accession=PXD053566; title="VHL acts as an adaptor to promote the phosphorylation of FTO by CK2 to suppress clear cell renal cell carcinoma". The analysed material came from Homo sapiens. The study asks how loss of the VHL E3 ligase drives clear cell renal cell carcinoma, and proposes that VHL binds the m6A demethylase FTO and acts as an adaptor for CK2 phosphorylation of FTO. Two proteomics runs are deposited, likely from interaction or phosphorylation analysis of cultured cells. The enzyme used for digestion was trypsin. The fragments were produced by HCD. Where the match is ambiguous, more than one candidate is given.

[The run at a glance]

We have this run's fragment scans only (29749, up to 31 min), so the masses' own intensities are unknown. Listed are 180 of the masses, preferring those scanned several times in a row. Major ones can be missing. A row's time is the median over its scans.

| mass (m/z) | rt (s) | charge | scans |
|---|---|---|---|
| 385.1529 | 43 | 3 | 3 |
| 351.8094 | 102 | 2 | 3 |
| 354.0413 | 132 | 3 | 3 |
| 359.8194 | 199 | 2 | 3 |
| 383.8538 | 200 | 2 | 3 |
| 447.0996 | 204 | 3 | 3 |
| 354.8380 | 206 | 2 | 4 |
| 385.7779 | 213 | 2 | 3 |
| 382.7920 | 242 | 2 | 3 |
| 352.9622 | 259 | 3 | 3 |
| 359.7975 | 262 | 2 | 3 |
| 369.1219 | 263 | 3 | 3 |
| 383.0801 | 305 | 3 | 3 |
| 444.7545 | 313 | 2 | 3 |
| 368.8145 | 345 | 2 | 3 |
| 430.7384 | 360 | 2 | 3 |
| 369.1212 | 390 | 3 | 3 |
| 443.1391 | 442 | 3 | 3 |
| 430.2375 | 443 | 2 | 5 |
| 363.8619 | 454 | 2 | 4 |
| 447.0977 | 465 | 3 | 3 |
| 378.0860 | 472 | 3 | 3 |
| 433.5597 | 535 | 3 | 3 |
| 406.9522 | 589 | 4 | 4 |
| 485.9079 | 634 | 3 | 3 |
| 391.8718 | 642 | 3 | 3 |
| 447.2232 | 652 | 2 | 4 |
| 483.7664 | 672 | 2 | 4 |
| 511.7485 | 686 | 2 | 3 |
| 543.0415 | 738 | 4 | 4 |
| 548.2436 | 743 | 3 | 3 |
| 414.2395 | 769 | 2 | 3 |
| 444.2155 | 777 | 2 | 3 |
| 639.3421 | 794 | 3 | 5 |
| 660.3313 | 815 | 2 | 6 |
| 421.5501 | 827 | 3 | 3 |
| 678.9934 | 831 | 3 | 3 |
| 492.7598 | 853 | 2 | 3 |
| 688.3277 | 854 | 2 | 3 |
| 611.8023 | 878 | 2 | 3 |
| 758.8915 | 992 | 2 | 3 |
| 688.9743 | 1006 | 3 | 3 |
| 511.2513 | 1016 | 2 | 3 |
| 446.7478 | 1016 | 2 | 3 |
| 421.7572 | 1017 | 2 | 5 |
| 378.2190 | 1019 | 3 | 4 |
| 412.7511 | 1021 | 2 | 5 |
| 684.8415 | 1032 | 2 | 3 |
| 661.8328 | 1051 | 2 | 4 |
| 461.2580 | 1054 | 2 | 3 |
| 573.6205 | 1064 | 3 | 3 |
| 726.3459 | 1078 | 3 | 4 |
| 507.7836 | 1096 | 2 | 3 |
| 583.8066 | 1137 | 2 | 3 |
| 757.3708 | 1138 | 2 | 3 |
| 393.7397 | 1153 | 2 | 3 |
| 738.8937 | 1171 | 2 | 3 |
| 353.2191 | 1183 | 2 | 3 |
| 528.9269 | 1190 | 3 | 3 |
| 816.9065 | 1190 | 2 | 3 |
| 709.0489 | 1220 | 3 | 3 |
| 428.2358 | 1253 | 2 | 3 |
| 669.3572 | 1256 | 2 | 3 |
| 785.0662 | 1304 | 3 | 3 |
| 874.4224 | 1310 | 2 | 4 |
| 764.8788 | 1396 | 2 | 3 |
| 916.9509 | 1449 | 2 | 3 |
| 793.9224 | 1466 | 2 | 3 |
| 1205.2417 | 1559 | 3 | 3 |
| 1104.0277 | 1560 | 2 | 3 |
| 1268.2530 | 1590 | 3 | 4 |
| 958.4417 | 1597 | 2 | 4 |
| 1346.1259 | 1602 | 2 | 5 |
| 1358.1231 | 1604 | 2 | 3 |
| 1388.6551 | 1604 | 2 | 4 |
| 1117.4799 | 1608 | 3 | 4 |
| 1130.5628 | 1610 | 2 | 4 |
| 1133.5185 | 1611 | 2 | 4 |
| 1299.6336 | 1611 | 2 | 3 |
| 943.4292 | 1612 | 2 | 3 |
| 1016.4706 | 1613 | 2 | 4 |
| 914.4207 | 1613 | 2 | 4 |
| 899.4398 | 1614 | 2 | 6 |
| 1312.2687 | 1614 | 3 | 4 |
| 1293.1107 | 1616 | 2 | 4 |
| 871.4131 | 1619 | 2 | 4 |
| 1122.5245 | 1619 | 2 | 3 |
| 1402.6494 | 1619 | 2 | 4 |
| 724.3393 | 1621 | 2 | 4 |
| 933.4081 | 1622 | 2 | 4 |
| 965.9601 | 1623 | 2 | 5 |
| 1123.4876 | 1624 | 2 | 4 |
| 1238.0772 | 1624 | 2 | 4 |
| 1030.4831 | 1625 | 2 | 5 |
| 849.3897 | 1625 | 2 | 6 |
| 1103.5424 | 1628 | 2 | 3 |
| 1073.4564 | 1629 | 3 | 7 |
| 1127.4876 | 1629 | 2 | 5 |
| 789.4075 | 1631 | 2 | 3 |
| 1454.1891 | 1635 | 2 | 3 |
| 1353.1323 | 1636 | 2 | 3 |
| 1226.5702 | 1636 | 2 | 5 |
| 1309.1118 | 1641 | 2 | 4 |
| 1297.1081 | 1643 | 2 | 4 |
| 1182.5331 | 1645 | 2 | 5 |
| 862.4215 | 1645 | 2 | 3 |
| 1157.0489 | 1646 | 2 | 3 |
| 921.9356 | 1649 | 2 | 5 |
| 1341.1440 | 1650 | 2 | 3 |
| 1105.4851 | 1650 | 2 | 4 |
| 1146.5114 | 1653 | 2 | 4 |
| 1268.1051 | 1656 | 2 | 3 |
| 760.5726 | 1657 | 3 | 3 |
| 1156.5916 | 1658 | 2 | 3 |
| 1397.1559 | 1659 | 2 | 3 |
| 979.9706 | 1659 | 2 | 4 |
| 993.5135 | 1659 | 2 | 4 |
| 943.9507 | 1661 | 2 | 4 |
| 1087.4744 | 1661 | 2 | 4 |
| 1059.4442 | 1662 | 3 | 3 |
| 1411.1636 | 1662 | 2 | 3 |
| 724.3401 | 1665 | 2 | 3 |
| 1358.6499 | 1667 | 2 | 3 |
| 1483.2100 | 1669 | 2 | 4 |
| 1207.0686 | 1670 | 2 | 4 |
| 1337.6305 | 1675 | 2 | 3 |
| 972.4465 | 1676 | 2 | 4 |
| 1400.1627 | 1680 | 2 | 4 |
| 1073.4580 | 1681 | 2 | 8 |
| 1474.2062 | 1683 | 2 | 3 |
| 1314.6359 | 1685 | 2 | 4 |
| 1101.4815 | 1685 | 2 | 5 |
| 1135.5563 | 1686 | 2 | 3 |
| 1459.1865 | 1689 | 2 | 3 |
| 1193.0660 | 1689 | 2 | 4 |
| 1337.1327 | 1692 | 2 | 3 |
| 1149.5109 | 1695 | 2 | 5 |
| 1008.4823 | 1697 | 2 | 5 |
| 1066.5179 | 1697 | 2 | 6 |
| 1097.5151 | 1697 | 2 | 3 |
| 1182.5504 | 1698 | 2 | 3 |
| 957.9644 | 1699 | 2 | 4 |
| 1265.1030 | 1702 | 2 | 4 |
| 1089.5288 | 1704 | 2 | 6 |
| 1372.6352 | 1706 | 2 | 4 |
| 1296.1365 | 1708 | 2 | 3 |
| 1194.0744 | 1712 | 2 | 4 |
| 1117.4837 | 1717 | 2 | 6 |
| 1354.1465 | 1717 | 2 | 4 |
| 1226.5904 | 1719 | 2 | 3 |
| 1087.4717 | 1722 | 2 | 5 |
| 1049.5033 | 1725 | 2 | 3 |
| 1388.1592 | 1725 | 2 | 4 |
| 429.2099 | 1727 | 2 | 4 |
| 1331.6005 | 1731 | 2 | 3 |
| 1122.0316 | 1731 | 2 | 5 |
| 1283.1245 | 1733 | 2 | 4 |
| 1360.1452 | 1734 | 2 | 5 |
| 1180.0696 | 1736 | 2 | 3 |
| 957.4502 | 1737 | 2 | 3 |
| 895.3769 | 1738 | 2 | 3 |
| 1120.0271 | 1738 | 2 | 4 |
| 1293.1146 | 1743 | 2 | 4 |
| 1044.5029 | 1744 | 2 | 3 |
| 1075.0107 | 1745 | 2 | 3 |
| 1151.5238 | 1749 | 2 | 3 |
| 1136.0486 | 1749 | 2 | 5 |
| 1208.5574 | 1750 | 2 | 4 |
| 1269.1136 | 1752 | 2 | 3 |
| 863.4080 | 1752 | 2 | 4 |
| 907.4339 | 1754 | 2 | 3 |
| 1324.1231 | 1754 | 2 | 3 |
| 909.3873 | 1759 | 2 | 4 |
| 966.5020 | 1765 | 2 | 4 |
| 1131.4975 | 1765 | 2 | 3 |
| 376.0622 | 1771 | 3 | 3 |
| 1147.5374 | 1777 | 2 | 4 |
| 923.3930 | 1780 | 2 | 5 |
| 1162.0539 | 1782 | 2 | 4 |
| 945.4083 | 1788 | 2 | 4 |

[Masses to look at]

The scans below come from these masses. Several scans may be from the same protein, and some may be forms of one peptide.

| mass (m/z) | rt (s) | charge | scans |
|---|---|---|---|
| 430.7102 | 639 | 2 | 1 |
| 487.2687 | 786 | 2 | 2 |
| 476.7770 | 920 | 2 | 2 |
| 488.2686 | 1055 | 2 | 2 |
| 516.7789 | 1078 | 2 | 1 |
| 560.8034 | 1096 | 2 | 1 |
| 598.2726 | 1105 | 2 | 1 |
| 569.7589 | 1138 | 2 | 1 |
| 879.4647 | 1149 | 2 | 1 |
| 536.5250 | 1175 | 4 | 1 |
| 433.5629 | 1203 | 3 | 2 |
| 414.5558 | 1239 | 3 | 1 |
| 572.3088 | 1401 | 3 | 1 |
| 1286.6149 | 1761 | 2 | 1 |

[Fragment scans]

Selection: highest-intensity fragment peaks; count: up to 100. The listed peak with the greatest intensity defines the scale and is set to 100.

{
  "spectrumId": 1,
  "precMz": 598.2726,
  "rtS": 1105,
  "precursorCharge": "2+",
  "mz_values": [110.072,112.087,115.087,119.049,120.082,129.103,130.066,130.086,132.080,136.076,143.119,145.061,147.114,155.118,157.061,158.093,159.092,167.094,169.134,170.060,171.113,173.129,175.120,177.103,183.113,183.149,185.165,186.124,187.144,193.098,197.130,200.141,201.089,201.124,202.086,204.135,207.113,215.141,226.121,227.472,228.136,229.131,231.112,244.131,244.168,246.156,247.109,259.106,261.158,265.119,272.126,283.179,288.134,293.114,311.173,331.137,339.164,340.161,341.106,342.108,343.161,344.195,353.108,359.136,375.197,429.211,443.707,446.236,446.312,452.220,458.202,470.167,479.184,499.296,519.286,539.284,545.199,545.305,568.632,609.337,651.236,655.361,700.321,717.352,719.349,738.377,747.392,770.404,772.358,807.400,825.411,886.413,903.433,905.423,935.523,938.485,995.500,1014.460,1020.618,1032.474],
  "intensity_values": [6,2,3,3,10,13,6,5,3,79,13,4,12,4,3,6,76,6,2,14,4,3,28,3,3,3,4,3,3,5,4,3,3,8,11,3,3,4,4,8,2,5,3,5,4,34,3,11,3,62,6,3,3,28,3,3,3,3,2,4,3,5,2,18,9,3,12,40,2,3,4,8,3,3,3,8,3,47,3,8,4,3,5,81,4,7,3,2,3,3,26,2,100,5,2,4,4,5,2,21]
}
Suggested sequence: YEWD[Carbamidomethyl]VAEAR, probability 90%
Source protein: Elongation factor 2 (EEF2, P13639)
Assigned peaks: 903.433 y7, 717.352 y6, 136.076 Y immonium, 159.092 W immonium, 265.119 a2, 545.305 y5, 446.236 y4, 246.156 y2, 293.114 b2, 175.120 y1, 1032.474 y8, 359.136 internal WD[Carbamidomethyl], 143.119 internal VA-CO, 443.707 y7-NH3++, 375.197 y3, 158.093 y1-NH3, 272.126 internal D[Carbamidomethyl]V, 1014.460 y8-H2O, 244.131 internal D[Carbamidomethyl]V-CO, 229.131 y2-NH3, 700.321 y6-NH3, 458.202 internal WD[Carbamidomethyl]V, 171.113 internal VA, 651.236 b4, 452.220 y7++, 343.161 internal D[Carbamidomethyl]VA, 429.211 y4-NH3, 201.089 internal AE, 112.087 R-NH3 immonium, 886.413 y7-NH3

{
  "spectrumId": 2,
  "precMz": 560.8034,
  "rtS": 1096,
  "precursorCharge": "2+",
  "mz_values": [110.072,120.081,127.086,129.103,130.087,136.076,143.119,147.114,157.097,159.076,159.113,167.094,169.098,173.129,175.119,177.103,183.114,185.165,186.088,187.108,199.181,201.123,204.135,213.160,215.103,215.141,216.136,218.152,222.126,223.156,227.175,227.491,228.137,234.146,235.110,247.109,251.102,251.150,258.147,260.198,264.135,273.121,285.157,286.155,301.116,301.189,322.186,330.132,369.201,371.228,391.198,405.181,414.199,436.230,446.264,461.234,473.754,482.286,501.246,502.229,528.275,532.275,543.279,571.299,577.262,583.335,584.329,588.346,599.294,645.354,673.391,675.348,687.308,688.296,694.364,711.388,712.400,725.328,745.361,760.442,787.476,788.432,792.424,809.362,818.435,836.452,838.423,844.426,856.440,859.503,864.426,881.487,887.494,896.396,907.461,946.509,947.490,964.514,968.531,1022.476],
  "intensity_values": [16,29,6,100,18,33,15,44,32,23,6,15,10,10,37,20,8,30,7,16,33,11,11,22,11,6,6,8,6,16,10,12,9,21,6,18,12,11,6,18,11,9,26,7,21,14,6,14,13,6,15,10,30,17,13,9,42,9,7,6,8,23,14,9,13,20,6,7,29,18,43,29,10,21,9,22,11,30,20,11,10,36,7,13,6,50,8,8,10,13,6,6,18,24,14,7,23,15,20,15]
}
Suggested sequence: GVQYLNE[Carbamidomethyl]IK, probability 90%
Source protein: Elongation factor 2 (EEF2, P13639)
Assigned peaks: 129.103 a2, 836.452 y6, 147.114 y1, 673.391 y5, 473.754 y7-H2O++, 136.076 Y immonium, 157.097 b2, 414.199 internal LNE[Carbamidomethyl], 675.348 b6, 285.157 b3, 947.490 y7-NH3, 260.198 y2, 130.087 y1-NH3, 964.514 y7, 391.198 internal VQY, 543.279 y4-NH3, 446.264 y3, 577.262 internal YLNE[Carbamidomethyl], 946.509 y7-H2O

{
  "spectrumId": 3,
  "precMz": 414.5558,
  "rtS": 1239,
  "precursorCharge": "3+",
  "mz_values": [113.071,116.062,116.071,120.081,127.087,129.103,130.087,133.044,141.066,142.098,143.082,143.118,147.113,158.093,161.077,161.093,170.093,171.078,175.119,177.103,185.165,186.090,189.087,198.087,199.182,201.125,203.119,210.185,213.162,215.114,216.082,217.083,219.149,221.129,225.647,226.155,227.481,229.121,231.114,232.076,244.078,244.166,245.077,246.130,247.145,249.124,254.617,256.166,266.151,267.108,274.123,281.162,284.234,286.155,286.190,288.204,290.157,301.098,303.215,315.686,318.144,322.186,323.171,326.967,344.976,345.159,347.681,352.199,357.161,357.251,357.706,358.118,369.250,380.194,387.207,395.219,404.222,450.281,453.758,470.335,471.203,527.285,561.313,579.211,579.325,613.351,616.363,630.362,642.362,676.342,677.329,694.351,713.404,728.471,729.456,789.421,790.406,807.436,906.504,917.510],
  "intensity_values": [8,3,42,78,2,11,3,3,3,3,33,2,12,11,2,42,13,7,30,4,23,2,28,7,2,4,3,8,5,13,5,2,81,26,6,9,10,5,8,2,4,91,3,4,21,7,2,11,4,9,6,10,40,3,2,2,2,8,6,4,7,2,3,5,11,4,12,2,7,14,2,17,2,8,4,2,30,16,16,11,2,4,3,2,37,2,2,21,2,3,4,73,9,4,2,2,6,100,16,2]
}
Suggested sequence: STFVLDEFKR, probability 99%
Source protein: Elongation factor 1-gamma (EEF1G, P26641)
Assigned peaks: 807.436 y6, 219.149 internal FV-CO, 120.081 F immonium, 694.351 y5, 161.093 a2, 579.325 y4, 175.119 y1, 404.222 y6++, 189.087 b2, 221.129 internal TF-CO, 185.165 internal VL-CO, 247.145 internal FV, 906.504 y7, 450.281 y3, 453.758 y7++, 347.681 y5++, 158.093 y1-NH3, 281.162 y4-H2O++, 231.114 internal TF-H2O, 249.124 internal TF, 171.078 b2-H2O, 318.144 b3-H2O, 303.215 y2, 790.406 y6-NH3, 225.647 y3++, 213.162 internal VL, 677.329 y5-NH3, 527.285 y8++, 676.342 y5-H2O, 561.313 y4-H2O, 245.077 internal DE, 286.190 y2-NH3, 789.421 y6-H2O, 395.219 y6-H2O++, 217.083 internal DE-CO

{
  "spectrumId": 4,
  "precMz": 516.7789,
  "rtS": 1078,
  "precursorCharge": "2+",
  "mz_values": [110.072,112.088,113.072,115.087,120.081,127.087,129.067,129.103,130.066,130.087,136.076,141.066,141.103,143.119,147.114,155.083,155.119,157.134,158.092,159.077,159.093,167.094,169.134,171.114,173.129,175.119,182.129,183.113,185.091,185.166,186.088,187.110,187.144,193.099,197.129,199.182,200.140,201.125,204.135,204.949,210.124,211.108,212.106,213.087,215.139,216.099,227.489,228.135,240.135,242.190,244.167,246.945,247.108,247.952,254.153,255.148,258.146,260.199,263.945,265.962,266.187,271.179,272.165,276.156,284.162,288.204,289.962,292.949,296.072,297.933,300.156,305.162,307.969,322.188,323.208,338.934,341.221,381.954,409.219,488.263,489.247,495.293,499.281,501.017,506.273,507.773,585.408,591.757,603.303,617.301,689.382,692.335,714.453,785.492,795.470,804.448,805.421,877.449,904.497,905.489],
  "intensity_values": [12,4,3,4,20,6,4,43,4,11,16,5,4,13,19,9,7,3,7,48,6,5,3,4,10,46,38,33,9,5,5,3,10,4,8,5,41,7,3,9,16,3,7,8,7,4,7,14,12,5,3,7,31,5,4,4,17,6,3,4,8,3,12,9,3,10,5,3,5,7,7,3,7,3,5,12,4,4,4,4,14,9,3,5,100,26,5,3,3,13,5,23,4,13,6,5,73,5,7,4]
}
Suggested sequence: QVLE[Carbamidomethyl]PSFR, probability 90%
Source protein: Elongation factor 1-gamma (EEF1G, P26641)
Assigned peaks: 506.273 y4, 805.421 y6, 175.119 y1, 200.140 a2, 507.773 prec-H2O++, 692.335 y5, 120.081 F immonium, 210.124 b2-H2O, 228.135 b2, 489.247 y4-NH3, 904.497 y7, 158.092 y1-NH3, 323.208 b3-H2O, 488.263 y4-H2O, 409.219 y3, 341.221 b3, 112.088 R-NH3 immonium, 322.188 y2, 211.108 b2-NH3, 305.162 y2-NH3

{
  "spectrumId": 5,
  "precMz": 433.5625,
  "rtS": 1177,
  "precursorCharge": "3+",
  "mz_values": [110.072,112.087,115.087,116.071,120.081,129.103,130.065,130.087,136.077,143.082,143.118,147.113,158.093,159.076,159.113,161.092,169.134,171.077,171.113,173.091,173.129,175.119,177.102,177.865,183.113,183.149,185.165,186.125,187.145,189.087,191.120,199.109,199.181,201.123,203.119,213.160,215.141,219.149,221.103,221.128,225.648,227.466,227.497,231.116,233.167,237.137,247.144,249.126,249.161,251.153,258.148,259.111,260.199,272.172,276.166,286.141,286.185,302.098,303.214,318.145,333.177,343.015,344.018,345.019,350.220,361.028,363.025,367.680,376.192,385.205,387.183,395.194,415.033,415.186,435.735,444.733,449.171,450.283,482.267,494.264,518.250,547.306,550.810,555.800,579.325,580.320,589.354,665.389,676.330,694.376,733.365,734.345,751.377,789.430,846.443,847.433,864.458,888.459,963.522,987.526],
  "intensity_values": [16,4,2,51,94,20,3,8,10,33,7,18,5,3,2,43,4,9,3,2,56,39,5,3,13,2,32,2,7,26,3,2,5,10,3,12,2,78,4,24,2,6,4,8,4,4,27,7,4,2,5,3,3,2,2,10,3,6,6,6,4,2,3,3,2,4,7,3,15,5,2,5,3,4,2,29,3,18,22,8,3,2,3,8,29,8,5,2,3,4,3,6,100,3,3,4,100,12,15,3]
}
Relative to scan 3, the neutral mass is about 57.02 Da heavier. Shared peaks include that scan's b2, y1, y2, y3, y3++ and y4. Shifted by that mass, divided by the ion's charge: scan 3's y5 to 751.377, y5++ to 376.192, y6 to 864.458, y7 to 963.522, y7++ to 482.267.
Suggested sequence: STFVLD[Carbamidomethyl]EFKR, probability 75%
Source protein: Elongation factor 1-gamma (EEF1G, P26641), if the peptide is right
Assigned peaks: 751.377 y5, 864.458 y6, 120.081 F immonium, 219.149 internal FV-CO, 161.092 a2, 175.119 y1, 185.165 internal VL-CO, 579.325 y4, 247.144 internal FV, 189.087 b2, 482.267 y7++, 450.283 y3, 376.192 y5++, 963.522 y7, 213.160 internal VL, 286.141 internal LD[Carbamidomethyl], 171.077 b2-H2O, 555.800 y8++, 318.145 b3-H2O, 734.345 y5-NH3, 303.214 y2, 302.098 internal D[Carbamidomethyl]E, 158.093 y1-NH3, 385.205 internal VLD[Carbamidomethyl], 847.433 y6-NH3, 415.186 internal LD[Carbamidomethyl]E, 112.087 R-NH3 immonium, 449.171 internal D[Carbamidomethyl]EF, 733.365 y5-H2O, 367.680 y5-NH3++, 286.185 y2-NH3, 846.443 y6-H2O, 225.648 y3++

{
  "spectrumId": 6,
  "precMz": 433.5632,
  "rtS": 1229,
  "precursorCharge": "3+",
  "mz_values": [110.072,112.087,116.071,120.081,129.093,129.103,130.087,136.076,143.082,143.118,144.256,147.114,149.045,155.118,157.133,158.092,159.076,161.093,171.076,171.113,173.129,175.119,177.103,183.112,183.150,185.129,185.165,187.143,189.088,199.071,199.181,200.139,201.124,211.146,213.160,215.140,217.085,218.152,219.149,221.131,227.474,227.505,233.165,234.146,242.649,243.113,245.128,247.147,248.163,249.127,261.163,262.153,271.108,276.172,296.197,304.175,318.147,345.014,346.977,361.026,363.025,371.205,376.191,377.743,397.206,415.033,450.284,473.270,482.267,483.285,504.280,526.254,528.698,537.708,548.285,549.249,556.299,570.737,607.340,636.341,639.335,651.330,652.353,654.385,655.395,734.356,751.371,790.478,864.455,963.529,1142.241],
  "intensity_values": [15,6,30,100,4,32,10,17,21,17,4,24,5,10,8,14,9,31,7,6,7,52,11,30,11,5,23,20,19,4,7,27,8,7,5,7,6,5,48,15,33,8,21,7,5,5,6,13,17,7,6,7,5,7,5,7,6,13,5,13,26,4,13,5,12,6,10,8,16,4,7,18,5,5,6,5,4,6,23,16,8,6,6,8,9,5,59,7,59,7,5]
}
Against scan 3, the neutral mass is about 57.02 Da heavier. Recurring here: scan 3's b2, y1 and y3. Moved by the same mass, divided by the ion's charge: that scan's y4 to 636.341, y5 to 751.371, y5++ to 376.191, y6 to 864.455, y7 to 963.529.
Suggested sequence: STFVLDE[Carbamidomethyl]FKR, probability 70%; STFVLD[Carbamidomethyl]EFKR, probability 5%
Positional isomers that this scan does not fully resolve.
Source protein: Elongation factor 1-gamma (EEF1G, P26641), if the peptide is right
Assigned peaks, taking the likeliest candidate: 120.081 F immonium, 751.371 y5, 864.455 y6, 175.119 y1, 161.093 a2, 189.088 b2, 636.341 y4, 482.267 y7++, 158.092 y1-NH3, 376.191 y5++, 450.284 y3, 171.076 b2-H2O, 963.529 y7, 112.087 R-NH3 immonium, 318.147 b3-H2O

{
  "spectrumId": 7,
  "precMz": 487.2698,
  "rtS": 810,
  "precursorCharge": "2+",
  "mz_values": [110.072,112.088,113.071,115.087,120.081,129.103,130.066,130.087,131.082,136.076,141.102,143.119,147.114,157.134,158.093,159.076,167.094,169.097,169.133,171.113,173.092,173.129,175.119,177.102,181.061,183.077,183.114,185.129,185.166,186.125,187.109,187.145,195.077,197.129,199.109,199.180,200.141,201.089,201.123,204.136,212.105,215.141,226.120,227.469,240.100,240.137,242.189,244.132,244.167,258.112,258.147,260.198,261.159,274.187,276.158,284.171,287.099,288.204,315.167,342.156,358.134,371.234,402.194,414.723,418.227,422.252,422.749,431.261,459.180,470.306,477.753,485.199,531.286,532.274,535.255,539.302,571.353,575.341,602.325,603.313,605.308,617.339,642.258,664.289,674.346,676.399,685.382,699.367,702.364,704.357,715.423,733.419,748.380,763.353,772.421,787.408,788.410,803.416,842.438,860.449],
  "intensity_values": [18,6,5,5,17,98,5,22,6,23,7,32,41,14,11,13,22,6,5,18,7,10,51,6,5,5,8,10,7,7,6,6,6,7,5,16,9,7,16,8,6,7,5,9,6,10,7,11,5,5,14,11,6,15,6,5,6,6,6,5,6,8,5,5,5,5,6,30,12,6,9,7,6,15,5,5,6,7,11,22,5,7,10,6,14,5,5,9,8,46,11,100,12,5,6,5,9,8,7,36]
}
Suggested sequence: LGVTAND[Carbamidomethyl]VK, probability 75%
Source protein: Malate dehydrogenase, cytoplasmic (MDH1, P40925), if the peptide is right
Assigned peaks: 129.103 y1-H2O, 704.357 y6, 147.114 y1, 860.449 y8, 143.119 a2, 603.313 y5, 130.087 y1-NH3, 171.113 b2, 532.274 y4, 258.147 internal GVT, 240.137 internal GVT-H2O, 803.416 y7, 371.234 b4, 242.189 a3, 842.438 y8-H2O, 358.134 internal AND[Carbamidomethyl], 418.227 y3

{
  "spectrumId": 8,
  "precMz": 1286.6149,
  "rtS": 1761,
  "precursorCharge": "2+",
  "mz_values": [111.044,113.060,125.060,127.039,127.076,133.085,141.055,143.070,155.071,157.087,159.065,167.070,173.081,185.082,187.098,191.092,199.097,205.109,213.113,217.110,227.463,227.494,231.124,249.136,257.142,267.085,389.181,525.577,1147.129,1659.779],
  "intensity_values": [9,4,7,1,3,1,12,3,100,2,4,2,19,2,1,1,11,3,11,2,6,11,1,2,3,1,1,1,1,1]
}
Suggested sequence: not identified

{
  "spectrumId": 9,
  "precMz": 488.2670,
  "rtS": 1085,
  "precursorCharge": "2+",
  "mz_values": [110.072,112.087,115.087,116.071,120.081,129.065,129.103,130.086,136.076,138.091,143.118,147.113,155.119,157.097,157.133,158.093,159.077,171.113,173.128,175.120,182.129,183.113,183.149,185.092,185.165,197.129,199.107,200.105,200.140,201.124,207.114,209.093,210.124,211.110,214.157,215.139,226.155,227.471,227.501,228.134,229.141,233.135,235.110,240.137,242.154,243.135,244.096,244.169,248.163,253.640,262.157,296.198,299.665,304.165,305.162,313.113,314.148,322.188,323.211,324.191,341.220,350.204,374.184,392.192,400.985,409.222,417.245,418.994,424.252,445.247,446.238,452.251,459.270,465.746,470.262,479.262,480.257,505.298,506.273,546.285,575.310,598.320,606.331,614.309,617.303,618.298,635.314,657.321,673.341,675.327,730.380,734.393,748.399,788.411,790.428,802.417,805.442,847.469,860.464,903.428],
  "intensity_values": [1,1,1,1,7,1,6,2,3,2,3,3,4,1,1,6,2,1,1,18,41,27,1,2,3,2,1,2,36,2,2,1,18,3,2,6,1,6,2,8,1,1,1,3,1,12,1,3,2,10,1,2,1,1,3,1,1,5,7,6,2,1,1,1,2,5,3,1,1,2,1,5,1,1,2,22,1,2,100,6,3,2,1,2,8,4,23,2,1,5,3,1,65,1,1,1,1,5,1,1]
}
Relative to scan 4, this peptide measures about 57.02 Da lighter. Recurring here: scan 4's b2, b3, y1, y2, y3 and y4. Moved by the same mass: that scan's y5 to 635.314, y6 to 748.399, y7 to 847.469.
Suggested sequence: QVLEPSFR, probability 99%
Source protein: Elongation factor 1-gamma (EEF1G, P26641)
Assigned peaks: 506.273 y4, 748.399 y6, 200.140 a2, 635.314 y5, 479.262 prec-H2O++, 175.120 y1, 210.124 b2-H2O, 243.135 internal LE, 253.640 y4++, 617.303 y5-H2O, 228.134 b2, 120.081 F immonium, 323.211 b3-H2O, 215.139 internal LE-CO, 158.093 y1-NH3, 324.191 b3-NH3, 847.469 y7, 452.251 b4-H2O, 409.222 y3, 322.188 y2, 305.162 y2-NH3, 211.110 b2-NH3, 470.262 b4, 207.114 internal SF-CO, 185.092 internal PS, 341.220 b3, 235.110 internal SF, 157.097 internal PS-CO, 112.087 R-NH3 immonium, 392.192 y3-NH3

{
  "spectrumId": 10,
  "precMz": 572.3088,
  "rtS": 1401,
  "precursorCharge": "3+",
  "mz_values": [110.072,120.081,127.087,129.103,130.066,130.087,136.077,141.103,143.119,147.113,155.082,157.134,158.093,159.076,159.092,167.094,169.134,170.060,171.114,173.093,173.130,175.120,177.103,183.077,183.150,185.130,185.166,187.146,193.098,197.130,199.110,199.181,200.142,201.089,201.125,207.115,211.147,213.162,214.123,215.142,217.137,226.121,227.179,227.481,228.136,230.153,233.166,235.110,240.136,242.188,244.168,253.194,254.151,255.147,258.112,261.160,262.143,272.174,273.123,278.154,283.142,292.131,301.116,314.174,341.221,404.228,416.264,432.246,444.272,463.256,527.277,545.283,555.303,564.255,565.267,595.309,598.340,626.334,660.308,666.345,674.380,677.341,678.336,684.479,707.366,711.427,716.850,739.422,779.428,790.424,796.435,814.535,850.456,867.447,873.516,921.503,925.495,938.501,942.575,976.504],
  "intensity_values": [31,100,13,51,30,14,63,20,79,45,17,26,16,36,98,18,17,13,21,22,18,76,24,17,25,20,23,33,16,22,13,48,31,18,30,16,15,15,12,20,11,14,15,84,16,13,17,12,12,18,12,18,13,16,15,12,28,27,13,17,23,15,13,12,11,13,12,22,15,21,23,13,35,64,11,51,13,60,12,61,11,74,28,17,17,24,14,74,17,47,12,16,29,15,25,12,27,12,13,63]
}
Suggested sequence: [Carbamidomethyl]-RVNQAIWLLC[Carbamidomethyl]TGAR, probability 65%
Source protein: Small ribosomal subunit protein uS7 (RPS5, P46782), if the peptide is right
Assigned peaks: 159.092 W immonium, 175.120 y1, 677.341 y6, 739.422 b6, 564.255 y5, 976.504 y8, 626.334 b5, 790.424 y7, 555.303 b4, 925.495 b7, 711.427 a6, 463.256 b7++, 278.154 b4++, 158.093 y1-NH3, 404.228 y4, 598.340 a5, 660.308 y6-NH3, 214.123 b3++

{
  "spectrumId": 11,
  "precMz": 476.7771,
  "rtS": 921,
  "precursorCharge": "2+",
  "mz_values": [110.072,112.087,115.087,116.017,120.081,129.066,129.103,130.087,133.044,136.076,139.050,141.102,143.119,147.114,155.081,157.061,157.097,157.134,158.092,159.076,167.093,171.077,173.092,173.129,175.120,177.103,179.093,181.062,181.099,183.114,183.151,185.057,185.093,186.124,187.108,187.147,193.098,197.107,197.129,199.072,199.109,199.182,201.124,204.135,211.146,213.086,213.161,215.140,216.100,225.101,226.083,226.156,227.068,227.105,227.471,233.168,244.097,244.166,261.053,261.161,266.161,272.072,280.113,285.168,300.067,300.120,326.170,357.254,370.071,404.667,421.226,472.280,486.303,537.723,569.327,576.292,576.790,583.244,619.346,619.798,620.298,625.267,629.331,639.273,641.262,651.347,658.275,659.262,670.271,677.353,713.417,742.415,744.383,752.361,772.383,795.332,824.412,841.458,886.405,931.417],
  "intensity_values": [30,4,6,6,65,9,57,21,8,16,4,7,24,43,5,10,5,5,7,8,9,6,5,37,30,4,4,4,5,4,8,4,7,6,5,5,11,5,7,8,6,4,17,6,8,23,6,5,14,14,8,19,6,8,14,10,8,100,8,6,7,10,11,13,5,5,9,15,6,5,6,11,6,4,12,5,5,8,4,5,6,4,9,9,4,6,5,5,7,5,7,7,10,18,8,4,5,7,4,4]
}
Suggested sequence: no confident match

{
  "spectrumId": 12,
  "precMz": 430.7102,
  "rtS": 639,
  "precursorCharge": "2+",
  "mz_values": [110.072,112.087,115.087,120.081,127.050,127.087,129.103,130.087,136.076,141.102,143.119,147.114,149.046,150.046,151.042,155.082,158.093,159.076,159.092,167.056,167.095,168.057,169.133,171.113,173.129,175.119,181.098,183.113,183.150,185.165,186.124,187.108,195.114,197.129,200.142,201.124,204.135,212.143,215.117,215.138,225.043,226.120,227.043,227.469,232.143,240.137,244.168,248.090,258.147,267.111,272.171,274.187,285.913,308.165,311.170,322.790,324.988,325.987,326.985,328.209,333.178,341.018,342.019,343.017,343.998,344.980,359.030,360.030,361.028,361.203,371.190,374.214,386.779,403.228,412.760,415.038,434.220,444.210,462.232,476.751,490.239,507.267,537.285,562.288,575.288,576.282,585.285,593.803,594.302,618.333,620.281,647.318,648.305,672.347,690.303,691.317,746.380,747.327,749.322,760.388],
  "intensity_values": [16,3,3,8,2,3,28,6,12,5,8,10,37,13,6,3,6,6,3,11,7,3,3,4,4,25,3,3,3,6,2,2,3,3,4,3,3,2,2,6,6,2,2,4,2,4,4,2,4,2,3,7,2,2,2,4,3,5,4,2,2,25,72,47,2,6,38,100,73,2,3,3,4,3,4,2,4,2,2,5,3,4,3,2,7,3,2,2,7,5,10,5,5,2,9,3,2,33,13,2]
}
Suggested sequence: none found

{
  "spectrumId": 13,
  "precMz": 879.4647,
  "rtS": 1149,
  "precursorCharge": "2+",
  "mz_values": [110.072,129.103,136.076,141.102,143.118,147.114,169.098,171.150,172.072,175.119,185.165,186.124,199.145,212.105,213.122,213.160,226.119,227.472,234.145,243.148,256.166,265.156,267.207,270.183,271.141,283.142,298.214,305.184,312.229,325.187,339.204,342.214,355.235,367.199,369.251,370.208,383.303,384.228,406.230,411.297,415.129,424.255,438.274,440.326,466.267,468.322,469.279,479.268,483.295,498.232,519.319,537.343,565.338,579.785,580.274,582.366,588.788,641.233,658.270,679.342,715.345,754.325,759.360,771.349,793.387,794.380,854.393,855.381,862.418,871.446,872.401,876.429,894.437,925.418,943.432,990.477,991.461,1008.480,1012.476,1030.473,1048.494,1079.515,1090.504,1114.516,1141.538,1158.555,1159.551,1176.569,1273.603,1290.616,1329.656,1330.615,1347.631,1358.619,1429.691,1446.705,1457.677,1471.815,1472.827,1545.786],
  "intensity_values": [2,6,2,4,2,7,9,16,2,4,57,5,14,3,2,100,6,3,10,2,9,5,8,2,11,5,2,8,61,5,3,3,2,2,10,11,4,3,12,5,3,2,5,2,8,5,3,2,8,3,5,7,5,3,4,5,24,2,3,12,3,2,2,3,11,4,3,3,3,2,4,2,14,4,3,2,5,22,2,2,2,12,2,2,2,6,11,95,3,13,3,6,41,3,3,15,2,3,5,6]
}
Suggested sequence: VIVVGNPANTNC[Carbamidomethyl]LTASK, probability 99%
Source protein: Malate dehydrogenase, cytoplasmic (MDH1, P40925)
Assigned peaks: 213.160 b2, 1176.569 y11, 312.229 b3, 185.165 a2, 1347.631 y13, 588.788 y11++, 1008.480 y9, 171.150 internal VV-CO, 1446.705 y14, 894.437 y8, 199.145 internal VV, 1290.616 y12, 406.230 y4, 679.342 y6, 1079.515 y10, 793.387 y7, 271.141 internal VGN, 370.208 internal VVGN, 1159.551 y11-NH3, 369.251 internal IVVG, 234.145 y2, 169.098 internal PA, 256.166 internal VVG, 305.184 y3, 147.114 y1, 1330.615 y13-NH3, 129.103 y1-H2O, 1158.555 y11-H2O, 1545.786 y15, 411.297 b4, 283.142 internal NPA, 582.366 b6, 519.319 y5, 565.338 b6-NH3, 991.461 y9-NH3, 468.322 b5, 580.274 y11-NH3++, 383.303 a4, 141.102 internal PA-CO, 498.232 internal PANTN, 715.345 y14-NH3++, 212.105 internal NP, 1273.603 y12-NH3, 1429.691 y14-NH3, 579.785 y11-H2O++, 990.477 y9-H2O, 172.072 internal GN, 440.326 a5, 876.429 y8-H2O

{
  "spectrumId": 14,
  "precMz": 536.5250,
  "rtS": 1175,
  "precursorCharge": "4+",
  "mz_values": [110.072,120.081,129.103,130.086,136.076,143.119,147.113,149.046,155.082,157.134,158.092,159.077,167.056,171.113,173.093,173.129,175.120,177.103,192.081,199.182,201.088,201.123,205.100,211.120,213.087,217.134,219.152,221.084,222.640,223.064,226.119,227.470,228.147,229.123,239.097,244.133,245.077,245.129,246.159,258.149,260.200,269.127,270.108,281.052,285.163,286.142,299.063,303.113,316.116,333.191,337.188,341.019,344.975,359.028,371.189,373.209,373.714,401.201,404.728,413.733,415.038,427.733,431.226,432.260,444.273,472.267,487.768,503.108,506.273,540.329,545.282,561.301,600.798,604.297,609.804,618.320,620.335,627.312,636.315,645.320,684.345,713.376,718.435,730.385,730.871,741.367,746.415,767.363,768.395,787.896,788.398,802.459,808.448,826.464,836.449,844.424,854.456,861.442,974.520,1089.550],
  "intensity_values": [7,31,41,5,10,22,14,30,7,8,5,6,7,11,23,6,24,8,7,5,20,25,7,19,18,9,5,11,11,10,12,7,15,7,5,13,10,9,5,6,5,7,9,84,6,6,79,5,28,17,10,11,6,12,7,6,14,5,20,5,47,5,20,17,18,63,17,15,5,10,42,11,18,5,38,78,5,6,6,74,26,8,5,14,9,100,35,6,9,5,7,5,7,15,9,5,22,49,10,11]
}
Suggested sequence: ARPFPDGLAEDIDKGEVSAR, probability 99%
Source protein: Elongation factor 2 (EEF2, P13639)
Assigned peaks: 741.367 b7, 618.320 y6, 645.320 y12++, 472.267 b4, 861.442 y8, 545.282 y10++, 609.804 y11++, 746.415 y7, 120.081 F immonium, 316.116 internal AED, 684.345 b6, 175.120 y1, 173.093 internal AE-CO, 143.119 internal GL-CO, 854.456 b8, 431.226 y8++, 201.088 internal AE, 211.120 b2-NH3, 444.273 a4, 600.798 y11-H2O++, 213.087 internal PD, 487.768 y9++, 432.260 y4, 333.191 y3, 228.147 b2, 826.464 a8, 373.714 y7++, 730.385 y14++, 561.301 y5, 171.113 internal GL, 1089.550 y10, 974.520 y9, 245.077 internal ED, 245.129 internal PF, 217.134 internal PF-CO, 270.108 internal PDG, 836.449 b8-H2O, 713.376 a7, 788.398 y15++ isotope, 371.189 b7++, 285.163 b5++, 159.077 internal SA, 636.315 y12-H2O++, 286.142 internal DGL, 627.312 internal PFPDGL, 787.896 y15++, 158.092 y1-NH3, 604.297 b17+++, 844.424 y8-NH3, 427.733 b8++, 246.159 y2

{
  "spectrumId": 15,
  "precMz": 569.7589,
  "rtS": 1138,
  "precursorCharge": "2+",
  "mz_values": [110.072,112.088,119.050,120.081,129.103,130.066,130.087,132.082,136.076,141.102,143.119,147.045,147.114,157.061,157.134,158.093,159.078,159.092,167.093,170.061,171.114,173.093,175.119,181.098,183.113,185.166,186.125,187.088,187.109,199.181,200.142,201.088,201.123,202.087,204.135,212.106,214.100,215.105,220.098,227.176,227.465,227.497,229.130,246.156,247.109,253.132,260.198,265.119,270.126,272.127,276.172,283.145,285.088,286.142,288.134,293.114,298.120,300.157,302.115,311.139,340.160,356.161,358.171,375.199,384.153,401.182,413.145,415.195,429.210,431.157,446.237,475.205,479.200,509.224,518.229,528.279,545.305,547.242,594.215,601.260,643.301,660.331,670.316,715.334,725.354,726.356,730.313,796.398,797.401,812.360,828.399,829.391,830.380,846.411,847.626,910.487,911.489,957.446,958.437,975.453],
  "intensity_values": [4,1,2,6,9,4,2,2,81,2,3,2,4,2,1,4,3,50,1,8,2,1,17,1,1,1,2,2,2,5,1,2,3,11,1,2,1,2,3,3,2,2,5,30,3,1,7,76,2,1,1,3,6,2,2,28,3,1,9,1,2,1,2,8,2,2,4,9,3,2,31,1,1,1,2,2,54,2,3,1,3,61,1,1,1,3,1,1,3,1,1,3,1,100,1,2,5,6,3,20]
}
Against scan 1, this peptide measures about 57.03 Da lighter. Shared peaks include scan 1's b2, y1, y2, y3, y4 and y5. Shifted by that mass: scan 1's b4 to 594.215, y6 to 660.331, y7 to 846.411, y8 to 975.453.
Suggested sequence: YEWDVAEAR, probability 99%
Source protein: Elongation factor 2 (EEF2, P13639)
Assigned peaks: 846.411 y7, 136.076 Y immonium, 265.119 a2, 660.331 y6, 545.305 y5, 159.092 W immonium, 446.237 y4, 246.156 y2, 293.114 b2, 975.453 y8, 175.119 y1, 415.195 y7-NH3++, 302.115 internal WD, 375.199 y3, 957.446 y8-H2O, 229.130 y2-NH3, 158.093 y1-NH3, 413.145 internal EWD-H2O, 829.391 y7-NH3, 643.301 y6-NH3, 594.215 b4, 143.119 internal VA-CO, 429.210 y4-NH3, 958.437 y8-NH3, 401.182 internal WDV, 431.157 internal EWD, 286.142 internal DVA, 358.171 y3-NH3, 215.105 y4-NH3++, 201.088 internal AE, 528.279 y5-NH3, 171.114 internal VA, 300.157 internal VAE, 828.399 y7-H2O, 173.093 internal AE-CO, 112.088 R-NH3 immonium

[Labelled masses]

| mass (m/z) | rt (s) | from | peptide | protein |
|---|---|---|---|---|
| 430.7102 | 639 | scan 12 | not assigned | - |
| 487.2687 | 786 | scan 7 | LGVTAND[Carbamidomethyl]VK (uncertain) | MDH1, if the peptide is right |
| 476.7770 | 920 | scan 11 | not assigned | - |
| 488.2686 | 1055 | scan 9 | QVLEPSFR | EEF1G |
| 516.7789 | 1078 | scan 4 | QVLE[Carbamidomethyl]PSFR | EEF1G |
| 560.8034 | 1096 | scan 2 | GVQYLNE[Carbamidomethyl]IK | EEF2 |
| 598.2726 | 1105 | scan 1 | YEWD[Carbamidomethyl]VAEAR | EEF2 |
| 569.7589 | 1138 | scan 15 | YEWDVAEAR | EEF2 |
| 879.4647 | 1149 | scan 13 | VIVVGNPANTNC[Carbamidomethyl]LTASK | MDH1 |
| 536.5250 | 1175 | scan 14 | ARPFPDGLAEDIDKGEVSAR | EEF2 |
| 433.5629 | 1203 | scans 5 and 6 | STFVLD[Carbamidomethyl]EFKR (uncertain) | EEF1G, if the peptide is right |
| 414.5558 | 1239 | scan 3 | STFVLDEFKR | EEF1G |
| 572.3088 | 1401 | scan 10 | [Carbamidomethyl]-RVNQAIWLLC[Carbamidomethyl]TGAR (uncertain) | RPS5, if the peptide is right |
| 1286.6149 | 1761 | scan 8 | not assigned | - |

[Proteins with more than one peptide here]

- Scans 1, 2, 14 and 15: 3 peptides of Elongation factor 2 (EEF2, P13639). These scans cover residues 606-625, 639-647 and 668-676 of its 858 residues.
- Scans 3, 4 and 9: 2 peptides of Elongation factor 1-gamma (EEF1G, P26641). These scans cover residues 174-181 and 286-295 of its 437 residues. Scans 5 and 6 may belong here too.